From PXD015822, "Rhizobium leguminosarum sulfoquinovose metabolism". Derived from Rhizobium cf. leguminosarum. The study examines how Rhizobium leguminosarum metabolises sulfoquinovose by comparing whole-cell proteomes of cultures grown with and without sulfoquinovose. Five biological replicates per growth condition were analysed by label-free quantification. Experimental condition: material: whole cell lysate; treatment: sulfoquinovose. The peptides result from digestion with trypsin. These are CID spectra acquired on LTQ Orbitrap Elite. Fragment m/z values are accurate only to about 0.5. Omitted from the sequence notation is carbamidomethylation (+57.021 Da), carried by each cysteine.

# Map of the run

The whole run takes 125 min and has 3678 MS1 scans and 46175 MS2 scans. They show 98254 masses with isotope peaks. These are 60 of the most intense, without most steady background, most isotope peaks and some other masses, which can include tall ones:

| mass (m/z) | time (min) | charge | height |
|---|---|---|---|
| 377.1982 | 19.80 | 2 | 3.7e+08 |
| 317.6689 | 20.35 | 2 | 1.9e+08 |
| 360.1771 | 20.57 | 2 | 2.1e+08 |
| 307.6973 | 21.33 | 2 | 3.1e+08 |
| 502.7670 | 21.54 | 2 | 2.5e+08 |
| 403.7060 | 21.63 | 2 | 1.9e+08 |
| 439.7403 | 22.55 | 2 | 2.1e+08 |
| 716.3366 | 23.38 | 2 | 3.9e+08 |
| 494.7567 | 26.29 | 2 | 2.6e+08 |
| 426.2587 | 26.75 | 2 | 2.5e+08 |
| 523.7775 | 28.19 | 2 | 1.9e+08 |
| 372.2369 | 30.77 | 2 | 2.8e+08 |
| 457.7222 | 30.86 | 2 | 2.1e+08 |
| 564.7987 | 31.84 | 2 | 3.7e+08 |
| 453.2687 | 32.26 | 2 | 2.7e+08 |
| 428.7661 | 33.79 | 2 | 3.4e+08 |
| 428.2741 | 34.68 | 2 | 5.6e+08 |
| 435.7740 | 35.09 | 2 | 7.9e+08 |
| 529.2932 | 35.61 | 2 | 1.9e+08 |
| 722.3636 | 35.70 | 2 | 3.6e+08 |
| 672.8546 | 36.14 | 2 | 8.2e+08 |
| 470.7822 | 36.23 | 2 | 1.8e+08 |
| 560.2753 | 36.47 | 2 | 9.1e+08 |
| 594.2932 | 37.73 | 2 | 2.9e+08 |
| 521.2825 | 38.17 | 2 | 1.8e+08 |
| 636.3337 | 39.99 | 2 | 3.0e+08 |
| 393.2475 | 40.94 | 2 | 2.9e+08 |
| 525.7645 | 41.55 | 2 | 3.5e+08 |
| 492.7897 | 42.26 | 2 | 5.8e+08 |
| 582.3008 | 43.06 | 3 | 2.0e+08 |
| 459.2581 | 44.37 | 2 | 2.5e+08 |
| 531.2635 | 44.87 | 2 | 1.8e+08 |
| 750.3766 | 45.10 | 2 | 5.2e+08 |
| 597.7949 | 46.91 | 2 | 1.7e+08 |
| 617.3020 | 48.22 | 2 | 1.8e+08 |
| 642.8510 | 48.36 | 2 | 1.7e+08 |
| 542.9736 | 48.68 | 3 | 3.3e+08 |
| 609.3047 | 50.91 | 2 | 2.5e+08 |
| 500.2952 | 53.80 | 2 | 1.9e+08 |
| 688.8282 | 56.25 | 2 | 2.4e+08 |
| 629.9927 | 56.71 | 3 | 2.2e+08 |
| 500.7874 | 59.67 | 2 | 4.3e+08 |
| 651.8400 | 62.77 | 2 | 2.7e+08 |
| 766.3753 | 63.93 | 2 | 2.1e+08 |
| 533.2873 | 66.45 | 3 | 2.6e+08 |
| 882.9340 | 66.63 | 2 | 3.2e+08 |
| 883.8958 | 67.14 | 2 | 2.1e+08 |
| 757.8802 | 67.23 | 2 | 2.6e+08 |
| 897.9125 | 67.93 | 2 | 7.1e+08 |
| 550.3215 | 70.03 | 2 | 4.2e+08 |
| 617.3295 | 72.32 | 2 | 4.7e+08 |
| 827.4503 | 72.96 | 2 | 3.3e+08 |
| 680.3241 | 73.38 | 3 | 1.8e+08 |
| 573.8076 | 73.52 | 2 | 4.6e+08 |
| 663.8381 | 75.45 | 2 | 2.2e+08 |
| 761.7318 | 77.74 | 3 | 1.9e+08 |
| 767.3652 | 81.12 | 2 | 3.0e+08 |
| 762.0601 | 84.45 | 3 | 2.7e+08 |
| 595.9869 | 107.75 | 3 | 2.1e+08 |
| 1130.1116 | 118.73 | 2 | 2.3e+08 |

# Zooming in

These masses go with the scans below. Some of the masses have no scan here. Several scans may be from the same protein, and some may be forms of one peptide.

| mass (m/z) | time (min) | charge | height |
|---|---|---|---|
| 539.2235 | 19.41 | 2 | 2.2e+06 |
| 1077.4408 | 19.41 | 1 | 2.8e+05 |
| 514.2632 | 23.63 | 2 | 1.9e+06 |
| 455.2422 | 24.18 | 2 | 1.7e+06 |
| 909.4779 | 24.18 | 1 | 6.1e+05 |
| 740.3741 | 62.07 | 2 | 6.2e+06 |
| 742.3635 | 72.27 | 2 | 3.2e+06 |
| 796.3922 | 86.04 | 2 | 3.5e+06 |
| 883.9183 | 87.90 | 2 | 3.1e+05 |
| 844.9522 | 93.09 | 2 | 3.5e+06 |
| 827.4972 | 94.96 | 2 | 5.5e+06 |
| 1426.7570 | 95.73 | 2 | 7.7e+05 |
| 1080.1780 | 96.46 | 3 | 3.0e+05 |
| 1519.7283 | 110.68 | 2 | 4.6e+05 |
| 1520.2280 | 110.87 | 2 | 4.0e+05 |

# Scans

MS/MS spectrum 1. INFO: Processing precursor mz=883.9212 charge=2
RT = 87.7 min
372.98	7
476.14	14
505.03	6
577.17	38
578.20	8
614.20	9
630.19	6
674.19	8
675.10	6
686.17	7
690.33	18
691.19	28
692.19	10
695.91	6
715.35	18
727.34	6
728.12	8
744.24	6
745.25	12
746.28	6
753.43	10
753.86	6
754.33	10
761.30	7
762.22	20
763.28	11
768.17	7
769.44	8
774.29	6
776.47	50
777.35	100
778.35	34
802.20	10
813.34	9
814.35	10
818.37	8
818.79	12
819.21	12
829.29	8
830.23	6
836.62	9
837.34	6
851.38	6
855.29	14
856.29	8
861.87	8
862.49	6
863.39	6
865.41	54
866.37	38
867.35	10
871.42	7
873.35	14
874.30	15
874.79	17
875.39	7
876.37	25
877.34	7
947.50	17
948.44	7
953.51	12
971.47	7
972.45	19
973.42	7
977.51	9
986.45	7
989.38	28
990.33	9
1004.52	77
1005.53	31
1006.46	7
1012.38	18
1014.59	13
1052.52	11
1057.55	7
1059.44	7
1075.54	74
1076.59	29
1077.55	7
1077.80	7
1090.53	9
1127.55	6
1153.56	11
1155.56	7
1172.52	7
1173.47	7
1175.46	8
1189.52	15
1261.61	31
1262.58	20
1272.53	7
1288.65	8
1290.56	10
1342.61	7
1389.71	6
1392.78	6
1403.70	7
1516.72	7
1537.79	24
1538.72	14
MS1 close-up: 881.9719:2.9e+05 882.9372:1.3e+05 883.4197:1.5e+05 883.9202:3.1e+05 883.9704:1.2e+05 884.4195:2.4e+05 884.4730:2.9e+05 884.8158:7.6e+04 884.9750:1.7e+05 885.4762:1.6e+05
Annotation:
y3 +WDR: 476.14
y4 +T: 577.17
y5 +L: 690.33
y6 +S: 777.35
y7 +V: 876.37
y8 +A: 947.50
y9 +G: 1004.52
y10 +A: 1075.54
y11 +W: 1261.61
y12 +Q: 1389.71
b4: 505.03
b5 +W: 691.19
b6 +A: 762.22
b7 +G: 819.21
b9 +AV: 989.38
b11 +SL: 1189.52
b12 +T: 1290.56
y9-H2O: 986.45
y10-H2O: 1057.55
b5-NH3: 674.19
b6-H2O: 744.24
b6-NH3: 745.25
b7-NH3: 802.20
b8-NH3: 873.35
b9-H2O: 971.47
b9-NH3: 972.45
b10-NH3: 1059.44
b11-NH3: 1172.52
b12-H2O: 1272.53
p-H2O++: 874.30
y4 isotope: 578.20
b5 isotope: 692.19
b6-NH3 isotope: 746.28
b6 isotope: 763.28
y6 isotope: 778.35
y7 isotope: 877.34
y8 isotope: 948.44
b9-NH3 isotope: 973.42
b9 isotope: 990.33
y9 isotope: 1005.53
y10 isotope: 1076.59
y11 isotope: 1262.58
Candidates:
1) FNDQWAGAVSLTWDR with an M+1 precursor | secure

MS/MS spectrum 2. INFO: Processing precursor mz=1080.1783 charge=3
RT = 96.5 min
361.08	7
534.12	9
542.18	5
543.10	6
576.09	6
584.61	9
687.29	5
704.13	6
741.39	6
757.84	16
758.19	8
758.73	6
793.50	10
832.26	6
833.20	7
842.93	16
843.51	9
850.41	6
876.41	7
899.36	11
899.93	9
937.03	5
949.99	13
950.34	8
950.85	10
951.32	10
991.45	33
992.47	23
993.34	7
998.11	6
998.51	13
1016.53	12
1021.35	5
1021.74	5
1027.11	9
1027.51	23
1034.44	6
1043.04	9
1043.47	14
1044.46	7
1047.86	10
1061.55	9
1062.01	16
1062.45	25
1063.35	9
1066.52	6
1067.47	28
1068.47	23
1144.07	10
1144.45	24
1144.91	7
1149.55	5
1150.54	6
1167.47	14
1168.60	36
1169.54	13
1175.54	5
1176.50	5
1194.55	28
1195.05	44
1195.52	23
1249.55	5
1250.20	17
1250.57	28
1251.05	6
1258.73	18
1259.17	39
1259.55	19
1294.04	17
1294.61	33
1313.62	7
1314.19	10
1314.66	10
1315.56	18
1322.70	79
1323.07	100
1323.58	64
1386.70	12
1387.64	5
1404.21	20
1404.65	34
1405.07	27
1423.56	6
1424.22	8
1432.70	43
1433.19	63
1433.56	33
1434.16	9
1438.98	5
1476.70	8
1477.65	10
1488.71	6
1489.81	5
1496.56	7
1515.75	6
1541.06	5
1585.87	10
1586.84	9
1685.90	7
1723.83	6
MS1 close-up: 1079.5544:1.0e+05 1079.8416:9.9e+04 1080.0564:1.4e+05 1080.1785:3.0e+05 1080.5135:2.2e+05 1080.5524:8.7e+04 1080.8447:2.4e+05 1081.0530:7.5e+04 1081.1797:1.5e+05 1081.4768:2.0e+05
Annotation:
y2 +WR: 361.08
y8: 1067.47
y9 +T: 1168.60
y10 +F: 1315.56
y11 +A: 1386.70
y13++ +GA: 757.84
y15++ +GL: 842.93
y16++ +L: 899.36
y17++ +T: 949.99
y18++ +W: 1043.47
y20++ +DS: 1144.45
y21++ +T: 1195.05
y22++ +Q: 1258.73
y23++ +A: 1294.61
y24++ +G: 1323.07
y25++ +Y: 1404.65
y26++ +G: 1432.70
y27+++ +Q: 998.51
b9: 850.41
b10 +T: 951.32
b11 +D: 1066.52
b17: 1723.83
y9-H2O: 1150.54
y24-H2O++: 1313.62
y8 isotope: 1068.47
y9 isotope: 1169.54
y11 isotope: 1387.64
Candidates:
1) GTSQGYGAQTDSWTLGLGAAFTPTEHIEWR with an M+1 precursor | probable

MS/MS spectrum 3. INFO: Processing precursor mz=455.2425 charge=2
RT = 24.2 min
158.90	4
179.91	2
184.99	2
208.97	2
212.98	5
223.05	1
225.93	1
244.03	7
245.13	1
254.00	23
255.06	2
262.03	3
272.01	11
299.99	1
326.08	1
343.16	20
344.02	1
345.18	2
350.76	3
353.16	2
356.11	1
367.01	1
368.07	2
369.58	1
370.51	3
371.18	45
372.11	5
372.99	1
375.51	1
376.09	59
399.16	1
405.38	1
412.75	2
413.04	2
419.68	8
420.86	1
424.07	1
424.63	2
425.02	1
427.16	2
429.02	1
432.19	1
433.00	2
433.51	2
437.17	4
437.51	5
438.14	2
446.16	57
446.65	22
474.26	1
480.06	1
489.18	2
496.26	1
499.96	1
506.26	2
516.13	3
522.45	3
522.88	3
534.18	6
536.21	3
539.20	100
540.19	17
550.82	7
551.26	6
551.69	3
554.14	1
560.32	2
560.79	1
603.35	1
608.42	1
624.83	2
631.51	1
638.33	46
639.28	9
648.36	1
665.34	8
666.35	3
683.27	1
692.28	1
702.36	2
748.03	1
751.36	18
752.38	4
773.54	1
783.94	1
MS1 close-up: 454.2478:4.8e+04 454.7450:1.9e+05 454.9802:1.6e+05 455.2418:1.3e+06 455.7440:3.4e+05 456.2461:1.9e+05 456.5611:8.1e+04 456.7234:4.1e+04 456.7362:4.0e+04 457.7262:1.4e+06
Annotation:
y2 +SR: 262.03
y3 +N: 376.09
y4 +Y: 539.20
y5 +V: 638.33
y6 +L: 751.36
y7++ +S: 419.68
b2 +AS: 158.90
b3 +L: 272.01
b4 +V: 371.18
b5 +Y: 534.18
b3-H2O: 254.00
b4-H2O: 353.16
b5-H2O: 516.13
a4: 343.16
p-H2O++: 446.16
b4 isotope: 372.11
y4 isotope: 540.19
y5 isotope: 639.28
y6 isotope: 752.38
Candidates:
1) ASLVYNSR | secure

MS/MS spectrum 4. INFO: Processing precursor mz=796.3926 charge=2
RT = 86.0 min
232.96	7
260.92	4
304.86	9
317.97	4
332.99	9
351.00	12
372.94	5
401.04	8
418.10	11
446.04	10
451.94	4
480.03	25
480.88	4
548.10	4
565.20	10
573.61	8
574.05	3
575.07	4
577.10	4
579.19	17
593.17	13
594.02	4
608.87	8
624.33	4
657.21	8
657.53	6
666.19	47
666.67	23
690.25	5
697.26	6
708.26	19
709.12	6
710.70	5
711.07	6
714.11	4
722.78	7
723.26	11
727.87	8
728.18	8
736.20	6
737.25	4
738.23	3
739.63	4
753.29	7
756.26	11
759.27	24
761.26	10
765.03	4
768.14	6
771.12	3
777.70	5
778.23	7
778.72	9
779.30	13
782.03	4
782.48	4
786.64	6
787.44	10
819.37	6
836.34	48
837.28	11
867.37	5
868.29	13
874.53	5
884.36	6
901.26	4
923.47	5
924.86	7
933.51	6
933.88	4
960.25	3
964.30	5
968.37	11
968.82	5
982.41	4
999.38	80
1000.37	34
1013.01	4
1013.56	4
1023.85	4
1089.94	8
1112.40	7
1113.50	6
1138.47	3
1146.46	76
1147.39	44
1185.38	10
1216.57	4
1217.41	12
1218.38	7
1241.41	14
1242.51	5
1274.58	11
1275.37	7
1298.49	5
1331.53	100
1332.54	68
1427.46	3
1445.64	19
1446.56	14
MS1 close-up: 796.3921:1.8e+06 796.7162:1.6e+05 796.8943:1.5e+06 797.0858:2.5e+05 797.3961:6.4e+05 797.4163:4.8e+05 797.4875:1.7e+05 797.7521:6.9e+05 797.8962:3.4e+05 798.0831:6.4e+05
Annotation:
y3 +GFK: 351.00
y4 +E: 480.03
y5 +V: 579.19
y6 +E: 708.26
y7 +Q: 836.34
y8 +Y: 999.38
y9 +F: 1146.46
y9++: 573.61
y10 +A: 1217.41
y11 +G: 1274.58
y12 +G: 1331.53
y12++: 666.19
y13++ +I: 723.26
b5: 446.04
b6 +F: 593.17
b7 +Y: 756.26
b8 +Q: 884.36
b10 +EV: 1112.40
b11 +E: 1241.41
b12 +G: 1298.49
b13 +F: 1445.64
y6-H2O: 690.25
y7-NH3: 819.37
y8-NH3: 982.41
y12-H2O++: 657.21
b8-NH3: 867.37
a5: 418.10
a6: 565.20
p-H2O++: 787.44
y4 isotope: 480.88
b6 isotope: 594.02
y6 isotope: 709.12
y7 isotope: 837.28
y8 isotope: 1000.37
y9 isotope: 1147.39
y10 isotope: 1218.38
b11 isotope: 1242.51
y12 isotope: 1332.54
b13 isotope: 1446.56
Candidates:
1) FIGGAFYQEVEGFK | secure

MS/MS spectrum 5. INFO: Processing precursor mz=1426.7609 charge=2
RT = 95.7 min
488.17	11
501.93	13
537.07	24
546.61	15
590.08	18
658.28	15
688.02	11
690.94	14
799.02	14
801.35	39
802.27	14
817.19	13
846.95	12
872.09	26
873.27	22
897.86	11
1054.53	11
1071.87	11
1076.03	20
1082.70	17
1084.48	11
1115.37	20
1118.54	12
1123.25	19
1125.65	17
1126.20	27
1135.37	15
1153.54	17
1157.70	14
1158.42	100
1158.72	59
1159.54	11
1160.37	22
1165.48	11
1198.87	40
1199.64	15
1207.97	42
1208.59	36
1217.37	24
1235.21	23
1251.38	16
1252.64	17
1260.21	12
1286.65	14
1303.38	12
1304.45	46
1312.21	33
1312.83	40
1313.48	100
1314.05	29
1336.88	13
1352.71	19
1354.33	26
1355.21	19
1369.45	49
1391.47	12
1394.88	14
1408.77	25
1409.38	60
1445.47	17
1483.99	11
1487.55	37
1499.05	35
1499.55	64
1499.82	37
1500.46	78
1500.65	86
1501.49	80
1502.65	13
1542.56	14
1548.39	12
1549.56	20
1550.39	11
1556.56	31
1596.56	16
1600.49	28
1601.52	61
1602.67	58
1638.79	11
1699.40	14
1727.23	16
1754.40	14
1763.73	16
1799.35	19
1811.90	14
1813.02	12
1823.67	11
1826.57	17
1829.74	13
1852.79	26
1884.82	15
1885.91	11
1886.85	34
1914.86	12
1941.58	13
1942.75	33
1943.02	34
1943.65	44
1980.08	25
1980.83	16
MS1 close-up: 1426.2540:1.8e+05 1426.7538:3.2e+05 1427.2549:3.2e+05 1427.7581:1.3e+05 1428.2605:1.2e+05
Annotation:
y7: 801.35
y13: 1303.38
y15 +PV: 1499.55
y19: 1884.82
y23++: 1158.42
y24++ +V: 1207.97
y26++ +PI: 1312.83
b5: 537.07
b13: 1352.71
b20: 1980.08
y10-H2O: 1054.53
y13-NH3: 1286.65
y7 isotope: 802.27
y19 isotope: 1885.91
Candidates:
1) QVPIVPLYGGQVTPVSGSAEAPDSLELK with an M+1 precursor | uncertain
2) QVPIVPLYGGQ[Deamidated]VTPVSGSAEAPDSLELK | outside chance
Either deamidation, or the instrument picked a heavier isotope.

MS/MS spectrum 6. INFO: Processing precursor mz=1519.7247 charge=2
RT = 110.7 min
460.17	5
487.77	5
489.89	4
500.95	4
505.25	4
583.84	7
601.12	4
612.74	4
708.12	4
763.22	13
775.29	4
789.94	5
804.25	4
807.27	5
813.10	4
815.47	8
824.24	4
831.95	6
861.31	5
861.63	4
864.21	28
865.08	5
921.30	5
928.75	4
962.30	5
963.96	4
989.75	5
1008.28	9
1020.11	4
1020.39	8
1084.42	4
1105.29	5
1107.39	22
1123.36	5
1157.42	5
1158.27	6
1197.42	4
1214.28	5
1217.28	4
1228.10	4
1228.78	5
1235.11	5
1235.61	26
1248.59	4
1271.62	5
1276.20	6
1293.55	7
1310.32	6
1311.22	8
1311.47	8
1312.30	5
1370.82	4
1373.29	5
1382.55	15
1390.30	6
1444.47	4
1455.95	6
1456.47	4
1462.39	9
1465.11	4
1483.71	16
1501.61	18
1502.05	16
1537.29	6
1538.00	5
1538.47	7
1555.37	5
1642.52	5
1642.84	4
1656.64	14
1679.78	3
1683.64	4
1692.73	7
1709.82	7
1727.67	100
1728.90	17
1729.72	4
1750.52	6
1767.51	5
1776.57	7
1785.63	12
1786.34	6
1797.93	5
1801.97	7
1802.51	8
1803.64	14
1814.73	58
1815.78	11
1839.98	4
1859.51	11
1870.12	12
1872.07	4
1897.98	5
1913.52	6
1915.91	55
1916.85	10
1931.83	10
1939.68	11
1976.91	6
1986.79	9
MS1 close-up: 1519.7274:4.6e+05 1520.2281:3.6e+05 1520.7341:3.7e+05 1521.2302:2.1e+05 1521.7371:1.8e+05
Annotation:
y6: 763.22
y7 +T: 864.21
y9 +GV: 1020.39
y10 +S: 1107.39
y11 +Q: 1235.61
y12 +F: 1382.55
y13 +T: 1483.71
y15 +PF: 1727.67
y16 +S: 1814.73
y17 +T: 1915.91
y25++: 1462.39
b8: 861.31
b9 +F: 1008.28
b10 +D: 1123.36
b12 +TS: 1311.47
b15 +PFT: 1656.64
b16 +F: 1803.64
b17 +Q: 1931.83
b10-H2O: 1105.29
b12-H2O: 1293.55
b14-NH3: 1538.47
b16-H2O: 1785.63
y7 isotope: 865.08
b12 isotope: 1312.30
y16 isotope: 1815.78
y17 isotope: 1916.85
Candidates:
1) GGYNIDQLFDTSPFTFQSGVTYVTPQR | secure

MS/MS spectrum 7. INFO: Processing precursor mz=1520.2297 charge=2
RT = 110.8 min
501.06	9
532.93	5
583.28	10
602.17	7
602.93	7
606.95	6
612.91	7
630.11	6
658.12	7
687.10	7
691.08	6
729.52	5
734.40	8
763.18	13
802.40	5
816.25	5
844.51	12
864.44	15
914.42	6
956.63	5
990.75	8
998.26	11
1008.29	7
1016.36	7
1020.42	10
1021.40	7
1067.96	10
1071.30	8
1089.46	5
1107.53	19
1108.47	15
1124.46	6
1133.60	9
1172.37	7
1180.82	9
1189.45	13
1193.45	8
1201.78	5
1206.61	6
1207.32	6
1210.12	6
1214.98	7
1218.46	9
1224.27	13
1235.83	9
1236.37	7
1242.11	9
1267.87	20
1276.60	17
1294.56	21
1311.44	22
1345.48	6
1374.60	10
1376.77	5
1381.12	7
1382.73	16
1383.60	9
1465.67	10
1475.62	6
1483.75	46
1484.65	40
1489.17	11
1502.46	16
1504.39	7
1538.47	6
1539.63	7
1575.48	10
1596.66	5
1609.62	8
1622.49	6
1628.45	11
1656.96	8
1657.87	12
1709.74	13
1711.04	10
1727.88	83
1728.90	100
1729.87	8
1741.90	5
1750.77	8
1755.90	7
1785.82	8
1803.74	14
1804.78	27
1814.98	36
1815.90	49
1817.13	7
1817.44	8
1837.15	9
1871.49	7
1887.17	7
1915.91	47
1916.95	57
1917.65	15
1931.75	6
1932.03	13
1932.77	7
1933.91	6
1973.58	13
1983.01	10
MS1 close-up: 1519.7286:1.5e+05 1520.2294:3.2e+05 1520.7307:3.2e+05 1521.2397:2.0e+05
Annotation:
y4: 501.06
y6 +YV: 763.18
y7 +T: 864.44
y9 +GV: 1020.42
y10 +S: 1107.53
y11 +Q: 1235.83
y12 +F: 1382.73
y13 +T: 1483.75
y15 +PF: 1727.88
y16 +S: 1814.98
y17 +T: 1915.91
y21++: 1210.12
y22++ +D: 1267.87
y24++ +NI: 1381.12
b9: 1008.29
b12 +DTS: 1311.44
b16: 1803.74
b17 +Q: 1932.03
y5-NH3: 583.28
y11-NH3: 1218.46
y13-H2O: 1465.67
b6-H2O: 602.17
b8-NH3: 844.51
b11-H2O: 1206.61
b12-NH3: 1294.56
b16-H2O: 1785.82
y9 isotope: 1021.40
y10 isotope: 1108.47
y12 isotope: 1383.60
y13 isotope: 1484.65
y15 isotope: 1728.90
y16 isotope: 1815.90
y17 isotope: 1916.95
Candidates:
1) GGYNIDQLFDTSPFTFQSGVTYVTPQR with an M+1 precursor | secure

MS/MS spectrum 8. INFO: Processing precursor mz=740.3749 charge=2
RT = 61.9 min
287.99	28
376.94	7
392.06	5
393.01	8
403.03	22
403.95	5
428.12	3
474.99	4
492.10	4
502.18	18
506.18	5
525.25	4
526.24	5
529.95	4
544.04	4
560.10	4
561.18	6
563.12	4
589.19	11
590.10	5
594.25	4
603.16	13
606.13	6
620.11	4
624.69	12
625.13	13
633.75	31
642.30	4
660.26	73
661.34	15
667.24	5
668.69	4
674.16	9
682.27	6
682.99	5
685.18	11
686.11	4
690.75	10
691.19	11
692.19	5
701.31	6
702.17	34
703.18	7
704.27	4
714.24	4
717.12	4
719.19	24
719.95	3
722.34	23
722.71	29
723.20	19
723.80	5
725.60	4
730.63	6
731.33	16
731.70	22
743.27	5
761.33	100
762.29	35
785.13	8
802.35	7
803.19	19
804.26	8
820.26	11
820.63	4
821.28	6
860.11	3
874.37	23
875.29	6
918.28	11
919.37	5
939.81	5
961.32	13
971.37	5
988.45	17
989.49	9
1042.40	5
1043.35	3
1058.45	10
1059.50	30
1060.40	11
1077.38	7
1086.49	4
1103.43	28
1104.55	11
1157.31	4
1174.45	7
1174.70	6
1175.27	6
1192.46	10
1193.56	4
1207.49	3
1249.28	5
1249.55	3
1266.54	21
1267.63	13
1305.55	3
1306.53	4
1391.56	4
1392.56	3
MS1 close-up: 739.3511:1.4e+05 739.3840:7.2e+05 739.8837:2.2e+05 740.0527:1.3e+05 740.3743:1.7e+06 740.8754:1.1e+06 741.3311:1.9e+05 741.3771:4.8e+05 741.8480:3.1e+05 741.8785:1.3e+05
Annotation:
y2 +LR: 287.99
y3 +D: 403.03
y4 +V: 502.18
y5 +T: 603.16
y6 +G: 660.26
y7 +T: 761.33
y8 +L: 874.37
y9 +N: 988.45
y10 +D: 1103.43
y11 +Y: 1266.54
y11++: 633.75
y12++ +N: 690.75
b4: 492.10
b5 +N: 606.13
b6 +L: 719.19
b7 +T: 820.26
b10 +GTV: 1077.38
b11 +D: 1192.46
b12 +L: 1305.55
y6-H2O: 642.30
y7-H2O: 743.27
y9-NH3: 971.37
y10-NH3: 1086.49
y11-NH3: 1249.55
y11-H2O++: 624.69
b4-NH3: 474.99
b5-NH3: 589.19
b6-NH3: 702.17
b7-H2O: 802.35
b7-NH3: 803.19
b9-NH3: 961.32
b11-H2O: 1174.45
p-H2O++: 731.33
y3 isotope: 403.95
b5-NH3 isotope: 590.10
y6 isotope: 661.34
b6-NH3 isotope: 703.18
y7 isotope: 762.29
b7-NH3 isotope: 804.26
y8 isotope: 875.29
y9 isotope: 989.49
y10 isotope: 1104.55
b11 isotope: 1193.56
y11 isotope: 1267.63
Candidates:
1) VNYDNLTGTVDLR | secure

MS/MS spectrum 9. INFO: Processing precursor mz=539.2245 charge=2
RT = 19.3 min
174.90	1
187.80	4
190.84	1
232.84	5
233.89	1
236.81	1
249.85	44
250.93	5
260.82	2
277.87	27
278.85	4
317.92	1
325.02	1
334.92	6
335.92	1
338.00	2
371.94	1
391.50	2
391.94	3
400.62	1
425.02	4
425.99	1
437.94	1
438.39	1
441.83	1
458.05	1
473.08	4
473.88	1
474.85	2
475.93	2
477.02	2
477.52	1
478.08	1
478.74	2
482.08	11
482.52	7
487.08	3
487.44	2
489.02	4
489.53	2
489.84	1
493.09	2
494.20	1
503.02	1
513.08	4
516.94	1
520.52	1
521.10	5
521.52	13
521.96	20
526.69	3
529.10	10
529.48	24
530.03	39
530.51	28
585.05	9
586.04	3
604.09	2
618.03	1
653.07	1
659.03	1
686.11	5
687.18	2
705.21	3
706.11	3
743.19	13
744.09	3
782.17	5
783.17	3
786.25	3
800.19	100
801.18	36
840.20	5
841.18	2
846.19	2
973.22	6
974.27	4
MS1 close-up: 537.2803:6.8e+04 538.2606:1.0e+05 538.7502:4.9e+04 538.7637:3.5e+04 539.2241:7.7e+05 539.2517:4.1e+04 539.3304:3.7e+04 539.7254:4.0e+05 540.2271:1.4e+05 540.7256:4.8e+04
Annotation:
y2 +YR: 338.00
y3 +S: 425.02
y4 +C: 585.05
y5 +T: 686.11
y6 +G: 743.19
y7 +G: 800.19
y8++ +Y: 482.08
b2 +NY: 277.87
b3 +G: 334.92
b4 +G: 391.94
y7-H2O: 782.17
a2: 249.85
p-H2O++: 530.03
y3 isotope: 425.99
y4 isotope: 586.04
y5 isotope: 687.18
y6 isotope: 744.09
y7 isotope: 801.18
Candidates:
1) NYGGTCSYR | secure

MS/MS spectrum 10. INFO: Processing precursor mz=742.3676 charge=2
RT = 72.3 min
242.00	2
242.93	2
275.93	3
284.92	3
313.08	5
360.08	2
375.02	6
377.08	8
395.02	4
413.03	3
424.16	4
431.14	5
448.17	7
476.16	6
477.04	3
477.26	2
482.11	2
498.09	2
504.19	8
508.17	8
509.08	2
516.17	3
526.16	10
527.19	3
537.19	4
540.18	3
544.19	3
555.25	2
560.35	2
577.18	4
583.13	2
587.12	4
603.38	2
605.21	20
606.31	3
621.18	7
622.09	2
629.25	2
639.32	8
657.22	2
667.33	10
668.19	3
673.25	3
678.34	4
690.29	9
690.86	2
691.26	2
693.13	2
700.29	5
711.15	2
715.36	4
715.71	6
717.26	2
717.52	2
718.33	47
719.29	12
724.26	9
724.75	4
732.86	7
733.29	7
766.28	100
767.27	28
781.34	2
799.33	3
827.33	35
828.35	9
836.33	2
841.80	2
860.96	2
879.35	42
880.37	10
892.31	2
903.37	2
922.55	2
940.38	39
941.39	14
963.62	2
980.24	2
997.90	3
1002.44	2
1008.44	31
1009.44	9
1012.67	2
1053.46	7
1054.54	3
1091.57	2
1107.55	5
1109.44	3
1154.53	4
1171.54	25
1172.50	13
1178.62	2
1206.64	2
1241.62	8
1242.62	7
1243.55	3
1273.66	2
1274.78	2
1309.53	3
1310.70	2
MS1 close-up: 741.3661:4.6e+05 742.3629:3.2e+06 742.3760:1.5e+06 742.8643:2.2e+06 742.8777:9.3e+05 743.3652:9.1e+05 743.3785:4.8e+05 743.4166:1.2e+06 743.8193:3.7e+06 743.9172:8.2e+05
Annotation:
y3 +AMR: 377.08
y4 +Y: 540.18
y6 +PE: 766.28
y7 +I: 879.35
y8 +E: 1008.44
y9 +Y: 1171.54
b3 +AGL: 242.00
b4 +A: 313.08
b5 +Y: 476.16
b6 +E: 605.21
b7 +I: 718.33
b10 +PEY: 1107.55
b12 +AM: 1309.53
y3-NH3: 360.08
y9-NH3: 1154.53
b6-H2O: 587.12
b7-H2O: 700.29
a5: 448.17
a7: 690.29
b6 isotope: 606.31
b7 isotope: 719.29
y6 isotope: 767.27
y7 isotope: 880.37
y8 isotope: 1009.44
y9 isotope: 1172.50
b12 isotope: 1310.70
Candidates:
1) AGLAYEIPEYAMR | secure

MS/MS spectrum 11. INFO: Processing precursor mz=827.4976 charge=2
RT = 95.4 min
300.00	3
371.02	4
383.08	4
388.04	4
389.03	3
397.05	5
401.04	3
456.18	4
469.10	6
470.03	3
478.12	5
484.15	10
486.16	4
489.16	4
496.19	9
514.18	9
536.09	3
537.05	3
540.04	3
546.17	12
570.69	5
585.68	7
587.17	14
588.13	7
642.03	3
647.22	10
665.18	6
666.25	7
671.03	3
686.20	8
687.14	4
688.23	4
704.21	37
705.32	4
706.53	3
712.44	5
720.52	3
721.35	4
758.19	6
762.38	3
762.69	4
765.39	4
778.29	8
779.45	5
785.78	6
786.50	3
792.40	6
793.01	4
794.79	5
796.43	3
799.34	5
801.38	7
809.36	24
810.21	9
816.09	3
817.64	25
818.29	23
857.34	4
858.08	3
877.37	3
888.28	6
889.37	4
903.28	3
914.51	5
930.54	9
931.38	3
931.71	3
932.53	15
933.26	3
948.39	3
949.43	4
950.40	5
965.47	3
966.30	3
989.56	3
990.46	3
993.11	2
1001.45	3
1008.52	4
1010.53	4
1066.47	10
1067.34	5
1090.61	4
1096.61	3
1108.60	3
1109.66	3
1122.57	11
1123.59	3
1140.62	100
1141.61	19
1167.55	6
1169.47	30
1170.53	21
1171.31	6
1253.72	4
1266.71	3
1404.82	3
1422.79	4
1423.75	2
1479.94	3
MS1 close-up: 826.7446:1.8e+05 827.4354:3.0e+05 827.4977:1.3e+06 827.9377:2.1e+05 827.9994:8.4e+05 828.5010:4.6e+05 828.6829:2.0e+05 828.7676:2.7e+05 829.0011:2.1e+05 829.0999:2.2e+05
Annotation:
y4: 388.04
y5 +T: 489.16
y6 +G: 546.17
y7 +T: 647.22
y8 +G: 704.21
y10 +LL: 930.54
y12 +PL: 1140.62
y13 +L: 1253.72
b3 +LVS: 300.00
b4 +T: 401.04
b5 +L: 514.18
b9: 950.40
b11 +GT: 1108.60
b13 +GT: 1266.71
b15 +GV: 1422.79
y8-H2O: 686.20
y9-H2O: 799.34
y12-H2O: 1122.57
b4-H2O: 383.08
b5-H2O: 496.19
b9-H2O: 932.53
b10-H2O: 989.56
b11-H2O: 1090.61
b15-H2O: 1404.82
a5: 486.16
a8: 809.36
p-H2O++: 818.29
y8 isotope: 705.32
y10 isotope: 931.38
y12 isotope: 1141.61
Candidates:
1) LVSTLPLLLGTGTGVGR | secure

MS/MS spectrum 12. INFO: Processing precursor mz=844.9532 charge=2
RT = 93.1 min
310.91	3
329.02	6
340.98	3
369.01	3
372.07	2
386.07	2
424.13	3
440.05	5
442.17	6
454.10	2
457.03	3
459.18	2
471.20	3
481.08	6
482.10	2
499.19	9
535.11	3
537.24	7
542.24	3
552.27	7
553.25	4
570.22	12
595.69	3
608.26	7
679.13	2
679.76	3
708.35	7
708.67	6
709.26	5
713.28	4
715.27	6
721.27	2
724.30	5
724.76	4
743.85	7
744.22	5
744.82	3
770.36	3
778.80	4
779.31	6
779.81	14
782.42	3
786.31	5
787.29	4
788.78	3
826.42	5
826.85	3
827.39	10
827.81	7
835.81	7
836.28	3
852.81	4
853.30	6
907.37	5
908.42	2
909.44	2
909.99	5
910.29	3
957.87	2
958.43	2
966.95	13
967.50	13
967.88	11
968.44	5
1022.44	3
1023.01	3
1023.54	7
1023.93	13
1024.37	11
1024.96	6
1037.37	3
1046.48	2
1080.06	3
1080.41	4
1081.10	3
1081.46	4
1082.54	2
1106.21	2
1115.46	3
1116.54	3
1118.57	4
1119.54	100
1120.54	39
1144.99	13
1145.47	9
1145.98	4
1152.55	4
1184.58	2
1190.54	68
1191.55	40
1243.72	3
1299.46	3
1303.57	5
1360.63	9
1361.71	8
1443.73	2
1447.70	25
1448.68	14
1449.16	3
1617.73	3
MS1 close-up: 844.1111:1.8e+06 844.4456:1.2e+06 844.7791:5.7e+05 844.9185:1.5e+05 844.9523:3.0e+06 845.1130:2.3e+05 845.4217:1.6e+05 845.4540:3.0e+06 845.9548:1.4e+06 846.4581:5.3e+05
Annotation:
y5: 537.24
y6 +A: 608.26
y7 +L: 721.27
y8 +W: 907.37
y9 +D: 1022.44
y10 +P: 1119.54
y11 +A: 1190.54
y12 +I: 1303.57
y13 +G: 1360.63
y14 +S: 1447.70
b3 +LQS: 329.02
b4 +G: 386.07
b5 +I: 499.19
b6 +A: 570.22
b8 +PD: 782.42
b9 +W: 968.44
b10 +L: 1081.46
b11 +A: 1152.55
b14 +FGS: 1443.73
b6-H2O: 552.27
a5: 471.20
a6: 542.24
y15-H2O++ or y15-NH3++: 779.81
y8 isotope: 908.42
b10 isotope: 1082.54
y10 isotope: 1120.54
y11 isotope: 1191.55
y13 isotope: 1361.71
y14 isotope: 1448.68
Candidates:
1) LQSGIAPDWLAFGSVK | secure

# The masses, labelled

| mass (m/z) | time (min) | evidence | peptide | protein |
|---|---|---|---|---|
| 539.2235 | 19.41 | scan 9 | NYGGTCSYR | Transporter (A0A7Y2R3U9) |
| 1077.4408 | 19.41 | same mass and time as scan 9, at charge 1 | NYGGTCSYR | Transporter (A0A7Y2R3U9) |
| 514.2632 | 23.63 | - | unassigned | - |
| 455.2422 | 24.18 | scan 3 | ASLVYNSR | Transporter (A0A7Y2R3U9) |
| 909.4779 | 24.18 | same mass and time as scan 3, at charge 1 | ASLVYNSR | Transporter (A0A7Y2R3U9) |
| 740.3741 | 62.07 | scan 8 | VNYDNLTGTVDLR | Transporter (A0A7Y2R3U9) |
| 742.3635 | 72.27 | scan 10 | AGLAYEIPEYAMR | Transporter (A0A7Y2R3U9) |
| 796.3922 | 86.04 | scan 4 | FIGGAFYQEVEGFK | Transporter (A0A7Y2R3U9) |
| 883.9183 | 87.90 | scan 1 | FNDQWAGAVSLTWDR with an M+1 precursor | Transporter (A0A7Y2R3U9) |
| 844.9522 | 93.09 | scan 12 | LQSGIAPDWLAFGSVK | Transporter (A0A7Y2R3U9) |
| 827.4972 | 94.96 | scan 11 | LVSTLPLLLGTGTGVGR | Transporter (A0A7Y2R3U9) |
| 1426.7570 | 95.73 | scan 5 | QVPIVPLYGGQVTPVSGSAEAPDSLELK with an M+1 precursor (uncertain) | Transporter (A0A7Y2R3U9) |
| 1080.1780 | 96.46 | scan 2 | GTSQGYGAQTDSWTLGLGAAFTPTEHIEWR with an M+1 precursor | Transporter (A0A7Y2R3U9) |
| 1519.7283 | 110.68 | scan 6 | GGYNIDQLFDTSPFTFQSGVTYVTPQR | Transporter (A0A7Y2R3U9) |
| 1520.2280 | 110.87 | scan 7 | GGYNIDQLFDTSPFTFQSGVTYVTPQR with an M+1 precursor | Transporter (A0A7Y2R3U9) |

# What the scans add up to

- Scans 1, 2, 3, 4, 5, 6, 7, 8, 9, 10, 11 and 12: 11 peptides of Transporter (HLI17_10905, A0A7Y2R3U9, Rhizobium laguerreae). These scans cover residues 31-57, 139-147, 157-170, 173-189, 201-278 and 324-368 of its 415 residues.